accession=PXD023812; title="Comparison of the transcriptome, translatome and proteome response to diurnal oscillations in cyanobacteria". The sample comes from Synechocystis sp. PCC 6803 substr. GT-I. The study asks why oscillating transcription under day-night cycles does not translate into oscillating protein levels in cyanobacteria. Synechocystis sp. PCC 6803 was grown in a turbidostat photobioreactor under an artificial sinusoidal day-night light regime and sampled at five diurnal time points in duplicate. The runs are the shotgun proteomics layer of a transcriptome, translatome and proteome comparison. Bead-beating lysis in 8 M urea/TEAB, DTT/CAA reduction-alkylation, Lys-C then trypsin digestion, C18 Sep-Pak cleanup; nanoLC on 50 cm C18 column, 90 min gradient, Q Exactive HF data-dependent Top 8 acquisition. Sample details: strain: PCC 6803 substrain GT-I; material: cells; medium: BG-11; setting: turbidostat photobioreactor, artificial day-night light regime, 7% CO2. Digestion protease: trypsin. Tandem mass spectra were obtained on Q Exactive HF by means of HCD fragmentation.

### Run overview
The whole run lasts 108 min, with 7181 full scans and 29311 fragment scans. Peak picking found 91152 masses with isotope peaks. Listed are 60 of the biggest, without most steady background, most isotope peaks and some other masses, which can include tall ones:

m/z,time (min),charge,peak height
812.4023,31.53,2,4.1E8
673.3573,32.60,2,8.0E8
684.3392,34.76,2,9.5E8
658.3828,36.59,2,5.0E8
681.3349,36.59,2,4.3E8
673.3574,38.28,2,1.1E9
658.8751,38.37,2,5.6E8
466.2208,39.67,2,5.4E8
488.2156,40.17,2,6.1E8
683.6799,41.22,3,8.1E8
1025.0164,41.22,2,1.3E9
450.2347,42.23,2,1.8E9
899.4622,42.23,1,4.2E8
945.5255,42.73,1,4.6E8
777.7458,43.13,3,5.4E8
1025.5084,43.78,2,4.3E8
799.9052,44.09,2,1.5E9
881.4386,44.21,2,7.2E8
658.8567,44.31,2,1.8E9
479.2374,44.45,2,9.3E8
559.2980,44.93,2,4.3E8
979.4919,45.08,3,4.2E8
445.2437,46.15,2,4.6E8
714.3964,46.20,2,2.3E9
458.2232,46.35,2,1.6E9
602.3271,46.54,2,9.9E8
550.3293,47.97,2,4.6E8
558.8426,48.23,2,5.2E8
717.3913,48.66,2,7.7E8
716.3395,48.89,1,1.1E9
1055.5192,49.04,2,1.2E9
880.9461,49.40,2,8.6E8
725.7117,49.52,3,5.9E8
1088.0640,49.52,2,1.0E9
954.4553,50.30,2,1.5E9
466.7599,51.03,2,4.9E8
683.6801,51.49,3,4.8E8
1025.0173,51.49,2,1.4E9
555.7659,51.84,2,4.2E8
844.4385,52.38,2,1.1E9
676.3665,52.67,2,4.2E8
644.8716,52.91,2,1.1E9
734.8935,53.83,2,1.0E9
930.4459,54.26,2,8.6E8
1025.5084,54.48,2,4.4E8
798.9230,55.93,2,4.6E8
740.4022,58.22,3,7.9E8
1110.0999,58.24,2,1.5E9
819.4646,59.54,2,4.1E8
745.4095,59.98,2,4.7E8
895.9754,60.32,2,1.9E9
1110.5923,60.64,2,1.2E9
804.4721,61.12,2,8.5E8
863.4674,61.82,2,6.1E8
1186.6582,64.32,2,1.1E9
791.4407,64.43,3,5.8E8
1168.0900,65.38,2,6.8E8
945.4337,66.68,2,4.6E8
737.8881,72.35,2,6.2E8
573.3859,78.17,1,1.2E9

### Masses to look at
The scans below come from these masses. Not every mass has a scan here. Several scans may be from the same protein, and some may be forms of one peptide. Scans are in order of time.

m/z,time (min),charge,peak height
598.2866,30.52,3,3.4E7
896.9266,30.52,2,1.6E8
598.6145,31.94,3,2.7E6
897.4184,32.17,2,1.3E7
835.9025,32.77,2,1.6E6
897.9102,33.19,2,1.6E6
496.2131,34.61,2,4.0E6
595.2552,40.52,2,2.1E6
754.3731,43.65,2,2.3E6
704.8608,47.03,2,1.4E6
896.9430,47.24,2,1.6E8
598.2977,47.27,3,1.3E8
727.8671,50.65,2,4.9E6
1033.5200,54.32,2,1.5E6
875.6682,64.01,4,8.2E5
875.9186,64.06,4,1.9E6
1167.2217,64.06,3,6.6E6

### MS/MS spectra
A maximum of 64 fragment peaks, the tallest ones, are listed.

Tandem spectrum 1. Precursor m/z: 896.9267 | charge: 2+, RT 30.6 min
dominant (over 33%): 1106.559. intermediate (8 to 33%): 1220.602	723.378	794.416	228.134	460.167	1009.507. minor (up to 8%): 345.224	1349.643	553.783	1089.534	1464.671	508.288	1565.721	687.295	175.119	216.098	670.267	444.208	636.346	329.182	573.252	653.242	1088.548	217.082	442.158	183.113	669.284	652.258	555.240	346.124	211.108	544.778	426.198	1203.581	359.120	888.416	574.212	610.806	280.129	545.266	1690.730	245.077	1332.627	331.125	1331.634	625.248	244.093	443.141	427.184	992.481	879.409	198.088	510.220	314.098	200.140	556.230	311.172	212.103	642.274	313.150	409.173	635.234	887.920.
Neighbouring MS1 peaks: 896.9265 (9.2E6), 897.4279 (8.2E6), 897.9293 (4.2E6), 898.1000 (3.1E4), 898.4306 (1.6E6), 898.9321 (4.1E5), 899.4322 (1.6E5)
Matched peaks: 175.119 y1; 345.224 y3; 508.288 y4; 636.346 y5; 723.378 y6; 794.416 y7; 1009.507 y9; 1106.559 y10; 553.783 y10^2; 1220.602 y11; 610.806 y11^2; 1349.643 y12; 1464.671 y13; 1565.721 y14; 228.134 b2; 329.182 b3; 444.208 b4; 573.252 b5; 687.295 b6; 992.481 y9-NH3; 1088.548 y10-H2O; 1089.534 y10-NH3; 544.778 y10-H2O^2; 545.266 y10-NH3^2; 1203.581 y11-NH3; 1331.634 y12-H2O; 1332.627 y12-NH3; 211.108 b2-NH3; 311.172 b3-H2O; 426.198 b4-H2O; 427.184 b4-NH3; 555.240 b5-H2O; 556.230 b5-NH3; 669.284 b6-H2O; 670.267 b6-NH3; 200.140 a2; 887.920 p-H2O^2; 888.416 p-NH3^2; 198.088 internal-NT-H2O; 212.103 internal-NP; 216.098 internal-NT; 217.082 internal-TD; 244.093 internal-EN; 245.077 internal-DE; 313.150 internal-PNT; 331.125 internal-NTD; 346.124 internal-TDE; 359.120 internal-DEN; 460.167 internal-NTDE
Call: LNTDENPNTASQYGIR
Match confidence: 99%
Protein: Thioredoxin (trxA, P52231)

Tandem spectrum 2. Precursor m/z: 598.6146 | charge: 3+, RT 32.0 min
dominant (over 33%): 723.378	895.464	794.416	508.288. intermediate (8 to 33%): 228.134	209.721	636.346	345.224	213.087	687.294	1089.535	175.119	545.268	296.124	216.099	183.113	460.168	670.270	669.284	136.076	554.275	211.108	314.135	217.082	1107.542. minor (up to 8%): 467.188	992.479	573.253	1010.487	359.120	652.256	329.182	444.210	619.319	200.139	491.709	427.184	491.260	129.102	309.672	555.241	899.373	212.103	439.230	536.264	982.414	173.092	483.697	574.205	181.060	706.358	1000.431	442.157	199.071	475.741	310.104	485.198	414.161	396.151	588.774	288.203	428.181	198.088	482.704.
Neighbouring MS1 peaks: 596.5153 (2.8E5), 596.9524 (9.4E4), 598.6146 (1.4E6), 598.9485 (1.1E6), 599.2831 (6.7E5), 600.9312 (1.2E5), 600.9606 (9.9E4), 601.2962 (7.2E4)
Compared with scan 1, the neutral mass is about 0.98 Da heavier. Shared peaks include that scan's b5, b6, y1, y3, y4, y5, y6 and y7. Moved by the same mass, divided by the ion's charge: that scan's y9 to 1010.487, y10 to 1107.542, y10^2 to 554.275.
Matched peaks: 175.119 y1; 288.203 y2; 345.224 y3; 508.288 y4; 636.346 y5; 723.378 y6; 794.416 y7; 895.464 y8; 1010.487 y9; 1107.542 y10; 554.275 y10^2; 228.134 b2; 329.182 b3; 444.210 b4; 573.253 b5; 687.294 b6; 899.373 b8; 1000.431 b9; 491.260 y4-NH3; 619.319 y5-NH3; 706.358 y6-NH3; 439.230 y8-H2O^2; 992.479 y9-H2O; 1089.535 y10-H2O; 545.268 y10-H2O^2; 211.108 b2-NH3; 427.184 b4-NH3; 555.241 b5-H2O; 669.284 b6-H2O; 670.270 b6-NH3; 982.414 b9-H2O; 200.139 a2; 173.092 internal-TA; 198.088 internal-NT-H2O; 199.071 internal-TD-H2O; 212.103 internal-NP; 213.087 internal-PN(deam); 216.099 internal-NT; 217.082 internal-TD; 296.124 internal-PN(deam)T-H2O; 314.135 internal-PN(deam)T; 359.120 internal-DEN; 428.181 internal-NPN(deam)T; 460.168 internal-NTDE; 136.076 imm. Y
Call: LNTDENPN(deam)TASQYGIR
Match confidence: 99%
Protein: Thioredoxin (trxA, P52231)

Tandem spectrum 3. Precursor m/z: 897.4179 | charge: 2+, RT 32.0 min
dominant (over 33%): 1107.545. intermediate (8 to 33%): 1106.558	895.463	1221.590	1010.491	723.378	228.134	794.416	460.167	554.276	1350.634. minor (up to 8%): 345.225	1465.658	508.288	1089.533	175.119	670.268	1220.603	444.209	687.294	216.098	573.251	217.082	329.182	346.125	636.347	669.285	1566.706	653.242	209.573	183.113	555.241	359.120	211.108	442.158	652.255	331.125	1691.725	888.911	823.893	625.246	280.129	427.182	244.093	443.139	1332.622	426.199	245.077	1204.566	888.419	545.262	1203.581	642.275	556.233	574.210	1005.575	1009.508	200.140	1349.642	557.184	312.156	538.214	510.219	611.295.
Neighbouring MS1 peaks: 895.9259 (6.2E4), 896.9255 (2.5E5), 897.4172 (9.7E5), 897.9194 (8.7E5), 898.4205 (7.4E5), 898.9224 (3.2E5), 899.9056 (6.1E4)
The same neutral mass as scan 2, at another charge and at about the same time. Recurring here: scan 2's y4, y5, y6, y7, y8, y9, y10 and y10^2.
Matched peaks: 175.119 y1; 345.225 y3; 508.288 y4; 636.347 y5; 723.378 y6; 794.416 y7; 895.463 y8; 1010.491 y9; 1107.545 y10; 554.276 y10^2; 1221.590 y11; 611.295 y11^2; 1350.634 y12; 1465.658 y13; 1566.706 y14; 228.134 b2; 329.182 b3; 444.209 b4; 573.251 b5; 687.294 b6; 1089.533 y10-H2O; 1203.581 y11-H2O; 1204.566 y11-NH3; 1332.622 y12-H2O; 211.108 b2-NH3; 312.156 b3-NH3; 426.199 b4-H2O; 427.182 b4-NH3; 555.241 b5-H2O; 669.285 b6-H2O; 670.268 b6-NH3; 200.140 a2; 888.419 p-H2O^2; 888.911 p-NH3^2; 216.098 internal-NT; 217.082 internal-TD; 244.093 internal-EN; 245.077 internal-DE; 331.125 internal-NTD; 346.125 internal-TDE; 359.120 internal-DEN; 460.167 internal-NTDE
Call: LNTDENPN(deam)TASQYGIR
Match confidence: 98%
Protein: Thioredoxin (trxA, P52231)

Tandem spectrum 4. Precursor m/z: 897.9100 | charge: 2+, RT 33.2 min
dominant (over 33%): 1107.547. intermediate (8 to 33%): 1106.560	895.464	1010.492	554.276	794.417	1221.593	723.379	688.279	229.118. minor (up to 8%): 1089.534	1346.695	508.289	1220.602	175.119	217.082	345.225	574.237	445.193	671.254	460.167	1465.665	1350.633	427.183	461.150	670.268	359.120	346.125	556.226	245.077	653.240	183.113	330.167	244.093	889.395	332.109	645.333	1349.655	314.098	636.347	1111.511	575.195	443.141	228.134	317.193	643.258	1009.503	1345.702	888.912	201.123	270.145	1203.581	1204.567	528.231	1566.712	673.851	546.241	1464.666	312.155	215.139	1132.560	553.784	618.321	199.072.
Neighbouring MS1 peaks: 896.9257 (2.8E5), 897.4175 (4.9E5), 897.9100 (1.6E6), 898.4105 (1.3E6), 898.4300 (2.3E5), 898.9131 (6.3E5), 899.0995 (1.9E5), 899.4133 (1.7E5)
Relative to scan 2, the neutral mass is about 0.98 Da heavier. Recurring here: scan 2's y4, y5, y6, y7, y8, y9, y10 and y10^2. Shifted by that mass: that scan's b2 to 229.118, b3 to 330.167, b4 to 445.193, b5 to 574.237, b6 to 688.279.
Matched peaks: 175.119 y1; 345.225 y3; 508.289 y4; 636.347 y5; 723.379 y6; 794.417 y7; 895.464 y8; 1010.492 y9; 1107.547 y10; 554.276 y10^2; 1221.593 y11; 1350.633 y12; 1465.665 y13; 1566.712 y14; 229.118 b2; 330.167 b3; 445.193 b4; 574.237 b5; 688.279 b6; 1089.534 y10-H2O; 1203.581 y11-H2O; 1204.567 y11-NH3; 312.155 b3-H2O; 427.183 b4-H2O; 556.226 b5-H2O; 670.268 b6-H2O; 671.254 b6-NH3; 201.123 a2; 546.241 a5; 888.912 p-H2O^2; 889.395 p-NH3^2; 199.072 internal-N(deam)T-H2O; 217.082 internal-N(deam)T; 244.093 internal-EN; 245.077 internal-DE; 314.098 internal-N(deam)TD-H2O; 332.109 internal-N(deam)TD; 346.125 internal-TDE; 359.120 internal-DEN; 460.167 internal-TDEN; 461.150 internal-N(deam)TDE
Call: LN(deam)TDENPN(deam)TASQYGIR
Match confidence: 95%
Protein: Thioredoxin (trxA, P52231)

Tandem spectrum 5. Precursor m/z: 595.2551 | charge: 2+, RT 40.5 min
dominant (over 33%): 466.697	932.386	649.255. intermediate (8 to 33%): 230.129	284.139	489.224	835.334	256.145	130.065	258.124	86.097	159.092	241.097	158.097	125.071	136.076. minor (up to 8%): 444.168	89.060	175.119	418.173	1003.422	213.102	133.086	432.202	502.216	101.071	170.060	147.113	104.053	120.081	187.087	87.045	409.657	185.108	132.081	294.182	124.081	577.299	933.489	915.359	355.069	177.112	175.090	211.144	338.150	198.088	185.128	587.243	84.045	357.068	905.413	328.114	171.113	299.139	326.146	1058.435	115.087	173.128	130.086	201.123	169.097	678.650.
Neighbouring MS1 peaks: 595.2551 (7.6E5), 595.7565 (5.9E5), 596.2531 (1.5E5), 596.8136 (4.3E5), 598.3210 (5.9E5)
Matched peaks: 175.119 y1; 432.202 y3; 489.224 y4; 649.255 y5; 835.334 y6; 418.173 y6^2; 932.386 y7; 466.697 y7^2; 1003.422 y8; 502.216 y8^2; 258.124 b2; 409.657 y6-NH3^2; 915.359 y7-NH3; 230.129 a2; 169.097 internal-AP; 256.145 internal-PW-CO; 284.139 internal-PW; 444.168 internal-PWC(cam); 159.092 imm. W
Call: WAPWC(cam)GPC(cam)R
Match confidence: 99%
Protein: Thioredoxin (trxA, P52231)

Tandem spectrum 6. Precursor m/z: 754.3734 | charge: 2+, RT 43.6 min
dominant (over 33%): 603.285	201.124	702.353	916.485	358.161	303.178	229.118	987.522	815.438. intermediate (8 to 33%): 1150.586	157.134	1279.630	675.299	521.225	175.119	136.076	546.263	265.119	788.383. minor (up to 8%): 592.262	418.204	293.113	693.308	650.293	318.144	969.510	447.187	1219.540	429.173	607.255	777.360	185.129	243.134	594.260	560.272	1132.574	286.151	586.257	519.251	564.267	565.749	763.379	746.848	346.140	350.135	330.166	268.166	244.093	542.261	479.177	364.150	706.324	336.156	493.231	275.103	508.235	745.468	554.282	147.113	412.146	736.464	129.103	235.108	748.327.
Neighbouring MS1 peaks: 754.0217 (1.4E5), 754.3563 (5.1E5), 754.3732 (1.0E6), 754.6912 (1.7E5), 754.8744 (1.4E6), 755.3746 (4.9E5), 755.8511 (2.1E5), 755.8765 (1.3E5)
Matched peaks: 175.119 y1; 303.178 y2; 418.204 y3; 546.263 y4; 603.285 y5; 702.353 y6; 815.438 y7; 916.485 y8; 987.522 y9; 1150.586 y10; 1279.630 y11; 229.118 b2; 358.161 b3; 521.225 b4; 592.262 b5; 693.308 b6; 286.151 y2-NH3; 586.257 y5-NH3; 969.510 y9-H2O; 1132.574 y10-H2O; 675.299 b6-H2O; 788.383 b7-H2O; 201.124 a2; 330.166 a3; 493.231 a4; 564.267 a5; 235.108 internal-YA; 243.134 internal-IE; 244.093 internal-QD; 265.119 internal-EY-CO; 275.103 internal-EY-H2O; 293.113 internal-EY; 318.144 internal-YAT-H2O; 336.156 internal-YAT; 346.140 internal-EYA-H2O; 364.150 internal-EYA; 429.173 internal-GQDQ; 136.076 imm. Y
Call: DIEYATLVGQDQR
Match confidence: 99%
Protein: PilJ protein (pilJ, P73173)

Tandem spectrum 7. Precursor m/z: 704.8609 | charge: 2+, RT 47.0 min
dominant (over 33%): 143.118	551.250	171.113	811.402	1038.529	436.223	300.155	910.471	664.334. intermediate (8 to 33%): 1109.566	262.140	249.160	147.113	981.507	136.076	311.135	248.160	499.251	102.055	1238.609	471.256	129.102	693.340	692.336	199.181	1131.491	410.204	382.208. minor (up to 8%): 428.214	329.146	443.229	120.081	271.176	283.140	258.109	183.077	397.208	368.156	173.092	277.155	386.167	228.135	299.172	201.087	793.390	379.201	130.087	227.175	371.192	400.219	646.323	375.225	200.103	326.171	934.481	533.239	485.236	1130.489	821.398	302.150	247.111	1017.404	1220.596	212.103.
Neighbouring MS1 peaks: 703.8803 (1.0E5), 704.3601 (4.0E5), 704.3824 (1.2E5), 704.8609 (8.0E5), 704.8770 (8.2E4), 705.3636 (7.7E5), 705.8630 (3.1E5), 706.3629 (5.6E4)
Matched peaks: 147.113 y1; 248.160 y2; 379.201 y3; 436.223 y4; 551.250 y5; 664.334 y6; 811.402 y7; 910.471 y8; 981.507 y9; 1038.529 y10; 1109.566 y11; 1238.609 y12; 171.113 b2; 300.155 b3; 371.192 b4; 428.214 b5; 499.251 b6; 129.102 y1-H2O; 130.087 y1-NH3; 533.239 y5-H2O; 646.323 y6-H2O; 793.390 y7-H2O; 1220.596 y12-H2O; 410.204 b5-H2O; 143.118 a2; 400.219 a5; 471.256 a6; 173.092 internal-EA-CO; 183.077 internal-EA-H2O; 200.103 internal-AGA; 201.087 internal-EA; 228.135 internal-GAV; 258.109 internal-EAG; 299.172 internal-AGAV; 329.146 internal-EAGA; 102.055 imm. E; 120.081 imm. F
Call: GIEAGAVFIN(deam)GMTK
Match confidence: 99%
Protein: Probable succinate-semialdehyde dehydrogenase [NADP(+)] (gabD, Q55585)

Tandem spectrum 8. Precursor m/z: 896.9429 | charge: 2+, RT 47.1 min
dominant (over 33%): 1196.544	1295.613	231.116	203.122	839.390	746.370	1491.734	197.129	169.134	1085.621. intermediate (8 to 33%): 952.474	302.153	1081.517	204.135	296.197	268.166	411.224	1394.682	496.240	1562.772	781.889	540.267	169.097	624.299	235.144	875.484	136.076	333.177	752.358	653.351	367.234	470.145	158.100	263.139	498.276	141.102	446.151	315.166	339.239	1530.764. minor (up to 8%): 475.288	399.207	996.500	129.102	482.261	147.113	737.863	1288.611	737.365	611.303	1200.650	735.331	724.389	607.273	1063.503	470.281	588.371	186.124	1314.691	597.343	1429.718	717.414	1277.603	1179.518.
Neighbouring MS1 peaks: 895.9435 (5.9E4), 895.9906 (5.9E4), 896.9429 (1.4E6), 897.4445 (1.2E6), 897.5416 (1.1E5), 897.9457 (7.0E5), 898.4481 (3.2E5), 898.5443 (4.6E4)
Matched peaks: 147.113 y1; 204.135 y2; 333.177 y3; 496.240 y4; 624.299 y5; 752.358 y6; 839.390 y7; 952.474 y8; 1081.517 y9; 1196.544 y10; 1295.613 y11; 1394.682 y12; 1491.734 y13; 746.370 y13^2; 1562.772 y14; 781.889 y14^2; 231.116 b2; 302.153 b3; 399.207 b4; 498.276 b5; 597.343 b6; 129.102 y1-H2O; 186.124 y2-H2O; 315.166 y3-H2O; 607.273 y5-NH3; 735.331 y6-NH3; 1063.503 y9-H2O; 1179.518 y10-NH3; 1277.603 y11-H2O; 737.365 y13-H2O^2; 737.863 y13-NH3^2; 203.122 a2; 470.281 a5; 141.102 internal-AP-CO; 169.097 internal-AP; 169.134 internal-PV-CO; 197.129 internal-PV; 268.166 internal-VAP; 296.197 internal-PVV; 367.234 internal-VAPV; 411.224 internal-PVVD; 540.267 internal-PVVDE; 653.351 internal-PVVDEI; 136.076 imm. Y
Call: MVAPVVDEISQQYEGK
Match confidence: 99%
Protein: Thioredoxin (trxA, P52231)

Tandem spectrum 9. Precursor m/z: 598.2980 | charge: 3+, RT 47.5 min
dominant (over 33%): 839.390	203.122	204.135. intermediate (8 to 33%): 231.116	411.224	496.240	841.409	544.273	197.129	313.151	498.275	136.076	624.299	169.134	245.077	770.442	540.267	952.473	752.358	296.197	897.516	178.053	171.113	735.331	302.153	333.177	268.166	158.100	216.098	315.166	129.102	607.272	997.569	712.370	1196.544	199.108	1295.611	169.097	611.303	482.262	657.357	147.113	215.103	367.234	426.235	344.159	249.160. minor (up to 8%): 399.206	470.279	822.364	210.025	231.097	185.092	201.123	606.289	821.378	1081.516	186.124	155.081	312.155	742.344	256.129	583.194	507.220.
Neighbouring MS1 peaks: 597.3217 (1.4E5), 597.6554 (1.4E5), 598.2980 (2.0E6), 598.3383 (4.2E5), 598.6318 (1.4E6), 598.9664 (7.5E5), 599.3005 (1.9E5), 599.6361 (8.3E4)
The same neutral mass as scan 8, in a different charge state and at about the same time. The peaks in common include that scan's y4, y5, y6, y7, y8, y9, y10 and y11.
Matched peaks: 147.113 y1; 204.135 y2; 333.177 y3; 496.240 y4; 624.299 y5; 752.358 y6; 839.390 y7; 952.473 y8; 1081.516 y9; 1196.544 y10; 1295.611 y11; 231.116 b2; 302.153 b3; 399.206 b4; 498.275 b5; 712.370 b7; 841.409 b8; 129.102 y1-H2O; 186.124 y2-H2O; 315.166 y3-H2O; 606.289 y5-H2O; 607.272 y5-NH3; 735.331 y6-NH3; 821.378 y7-H2O; 822.364 y7-NH3; 203.122 a2; 470.279 a5; 169.097 internal-AP; 169.134 internal-PV-CO; 171.113 internal-VA; 197.129 internal-PV; 201.123 internal-IS; 215.103 internal-VD; 216.098 internal-SQ; 245.077 internal-DE; 268.166 internal-VAP; 296.197 internal-PVV; 344.159 internal-SQQ; 367.234 internal-VAPV; 411.224 internal-PVVD; 507.220 internal-SQQY; 540.267 internal-PVVDE; 136.076 imm. Y
Call: MVAPVVDEISQQYEGK
Match confidence: 99%
Protein: Thioredoxin (trxA, P52231)

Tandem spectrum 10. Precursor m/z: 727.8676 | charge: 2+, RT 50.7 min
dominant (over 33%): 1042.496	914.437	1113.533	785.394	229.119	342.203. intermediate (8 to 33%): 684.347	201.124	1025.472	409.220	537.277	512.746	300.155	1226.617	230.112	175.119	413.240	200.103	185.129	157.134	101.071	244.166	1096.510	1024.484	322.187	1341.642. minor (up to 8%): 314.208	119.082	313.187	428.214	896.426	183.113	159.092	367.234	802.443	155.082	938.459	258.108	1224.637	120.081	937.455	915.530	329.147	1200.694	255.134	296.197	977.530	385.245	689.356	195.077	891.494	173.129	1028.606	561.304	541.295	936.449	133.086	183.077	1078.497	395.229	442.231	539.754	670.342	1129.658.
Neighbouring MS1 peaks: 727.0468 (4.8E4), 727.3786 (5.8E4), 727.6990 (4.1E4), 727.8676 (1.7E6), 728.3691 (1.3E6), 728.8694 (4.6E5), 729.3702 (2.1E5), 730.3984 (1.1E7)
Matched peaks: 175.119 y1; 322.187 y2; 409.220 y3; 537.277 y4; 684.347 y5; 785.394 y6; 914.437 y7; 1042.496 y8; 1113.533 y9; 1226.617 y10; 1341.642 y11; 229.119 b2; 342.203 b3; 413.240 b4; 541.295 b5; 670.342 b6; 896.426 y7-H2O; 1024.484 y8-H2O; 1025.472 y8-NH3; 512.746 y8-H2O^2; 1096.510 y9-NH3; 395.229 b4-H2O; 201.124 a2; 314.208 a3; 385.245 a4; 157.134 internal-LA-CO; 185.129 internal-LA; 200.103 internal-AQ; 230.112 internal-QE-CO; 258.108 internal-QE; 300.155 internal-DLA; 313.187 internal-LAQ; 329.147 internal-AQE; 428.214 internal-DLAQ; 442.231 internal-LAQE; 101.071 imm. Q; 120.081 imm. F
Call: LDLAQETFQSFR
Match confidence: 99%
Protein: Probable succinate-semialdehyde dehydrogenase [NADP(+)] (gabD, Q55585)

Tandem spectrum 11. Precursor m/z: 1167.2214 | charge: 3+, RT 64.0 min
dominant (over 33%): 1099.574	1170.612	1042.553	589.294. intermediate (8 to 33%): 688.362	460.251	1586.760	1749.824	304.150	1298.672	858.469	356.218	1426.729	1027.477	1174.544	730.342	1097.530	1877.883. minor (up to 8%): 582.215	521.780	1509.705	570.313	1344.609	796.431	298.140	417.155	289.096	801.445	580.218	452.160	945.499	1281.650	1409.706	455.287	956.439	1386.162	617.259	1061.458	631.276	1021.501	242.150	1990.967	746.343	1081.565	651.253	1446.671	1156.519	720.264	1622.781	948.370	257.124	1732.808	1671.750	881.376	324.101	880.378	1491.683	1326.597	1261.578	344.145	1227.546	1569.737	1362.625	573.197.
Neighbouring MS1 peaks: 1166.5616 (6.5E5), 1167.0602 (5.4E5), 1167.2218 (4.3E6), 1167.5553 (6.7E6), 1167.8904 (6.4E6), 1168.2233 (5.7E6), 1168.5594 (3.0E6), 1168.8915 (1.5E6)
Matched peaks: 304.150 y3; 460.251 y4; 589.294 y5; 688.362 y6; 801.445 y7; 858.469 y8; 945.499 y9; 1042.553 y10; 521.780 y10^2; 1099.574 y11; 1170.612 y12; 1298.672 y13; 1426.729 y14; 1586.760 y15; 1749.824 y16; 1877.883 y17; 1990.967 y18; 356.218 b3; 455.287 b4; 570.313 b5; 730.342 b6; 956.439 b8; 1027.477 b9; 1174.544 b10; 1261.578 b11; 1362.625 b12; 1509.705 b13; 1622.781 b14; 1081.565 y11-H2O; 1281.650 y13-NH3; 1409.706 y14-NH3; 1569.737 y15-NH3; 1344.609 b12-H2O; 1491.683 b13-H2O; 242.150 internal-LQ; 257.124 internal-QQ; 289.096 internal-C(cam)Q; 298.140 internal-PEA; 324.101 internal-YC(cam); 344.145 internal-EVD; 417.155 internal-C(cam)QQ; 452.160 internal-QYC(cam); 580.218 internal-QYC(cam)Q
Call: IIEVDC(cam)PEAFSTFLQYC(cam)QQAGPSGLVERPTS
Match confidence: 99%
Protein: Slr0398 protein (slr0398, P74428)

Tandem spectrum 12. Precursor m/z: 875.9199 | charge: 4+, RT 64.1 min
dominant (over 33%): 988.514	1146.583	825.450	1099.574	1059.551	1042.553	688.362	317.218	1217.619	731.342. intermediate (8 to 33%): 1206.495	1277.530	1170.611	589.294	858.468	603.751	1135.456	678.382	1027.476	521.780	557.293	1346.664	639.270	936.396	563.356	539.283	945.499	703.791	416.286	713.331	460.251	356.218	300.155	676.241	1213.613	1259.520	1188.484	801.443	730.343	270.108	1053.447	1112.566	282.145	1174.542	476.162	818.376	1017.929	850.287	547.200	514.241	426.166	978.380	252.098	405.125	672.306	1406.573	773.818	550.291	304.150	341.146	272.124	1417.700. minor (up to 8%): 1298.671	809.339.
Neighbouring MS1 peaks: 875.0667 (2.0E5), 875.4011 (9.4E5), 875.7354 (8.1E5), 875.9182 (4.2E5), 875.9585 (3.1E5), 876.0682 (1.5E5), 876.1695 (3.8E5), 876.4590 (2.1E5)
Matched peaks: 304.150 y3; 460.251 y4; 589.294 y5; 688.362 y6; 801.443 y7; 858.468 y8; 945.499 y9; 1042.553 y10; 521.780 y10^2; 1099.574 y11; 550.291 y11^2; 1170.611 y12; 1298.671 y13; 356.218 b3; 730.343 b6; 1027.476 b9; 1174.542 b10; 731.342 b6 isotope
Call: IIEVDC(cam)PEAFSTFLQYC(cam)QQAGPSGLVERPTS with an M+1 precursor
Match confidence: 99%
Protein: Slr0398 protein (slr0398, P74428)

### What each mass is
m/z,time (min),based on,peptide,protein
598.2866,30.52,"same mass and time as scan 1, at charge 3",LNTDENPNTASQYGIR,trxA
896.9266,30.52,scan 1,LNTDENPNTASQYGIR,trxA
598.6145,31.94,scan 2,LNTDENPN(deam)TASQYGIR,trxA
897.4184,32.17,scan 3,LNTDENPN(deam)TASQYGIR,trxA
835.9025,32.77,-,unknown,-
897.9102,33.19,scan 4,LN(deam)TDENPN(deam)TASQYGIR,trxA
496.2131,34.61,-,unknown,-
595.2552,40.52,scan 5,WAPWC(cam)GPC(cam)R,trxA
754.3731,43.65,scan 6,DIEYATLVGQDQR,pilJ
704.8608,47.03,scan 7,GIEAGAVFIN(deam)GMTK,gabD
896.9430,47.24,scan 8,MVAPVVDEISQQYEGK,trxA
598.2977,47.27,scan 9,MVAPVVDEISQQYEGK,trxA
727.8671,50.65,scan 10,LDLAQETFQSFR,gabD
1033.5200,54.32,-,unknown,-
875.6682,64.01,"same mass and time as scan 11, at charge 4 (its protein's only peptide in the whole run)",IIEVDC(cam)PEAFSTFLQYC(cam)QQAGPSGLVERPTS,Slr0398 protein (P74428) (rests on one peptide)
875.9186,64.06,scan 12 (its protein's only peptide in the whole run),IIEVDC(cam)PEAFSTFLQYC(cam)QQAGPSGLVERPTS with an M+1 precursor,Slr0398 protein (P74428) (rests on one peptide)
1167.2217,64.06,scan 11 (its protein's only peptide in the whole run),IIEVDC(cam)PEAFSTFLQYC(cam)QQAGPSGLVERPTS,Slr0398 protein (P74428) (rests on one peptide)

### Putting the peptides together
- Scans 1, 2, 3, 4, 5, 8 and 9: 3 peptides of Thioredoxin (trxA, P52231). These scans cover residues 28-52 and 58-73 of its 107 residues.
- Scans 7 and 10: 2 peptides of Probable succinate-semialdehyde dehydrogenase [NADP(+)] (gabD, Q55585). These scans cover residues 29-40 and 405-418 of its 454 residues.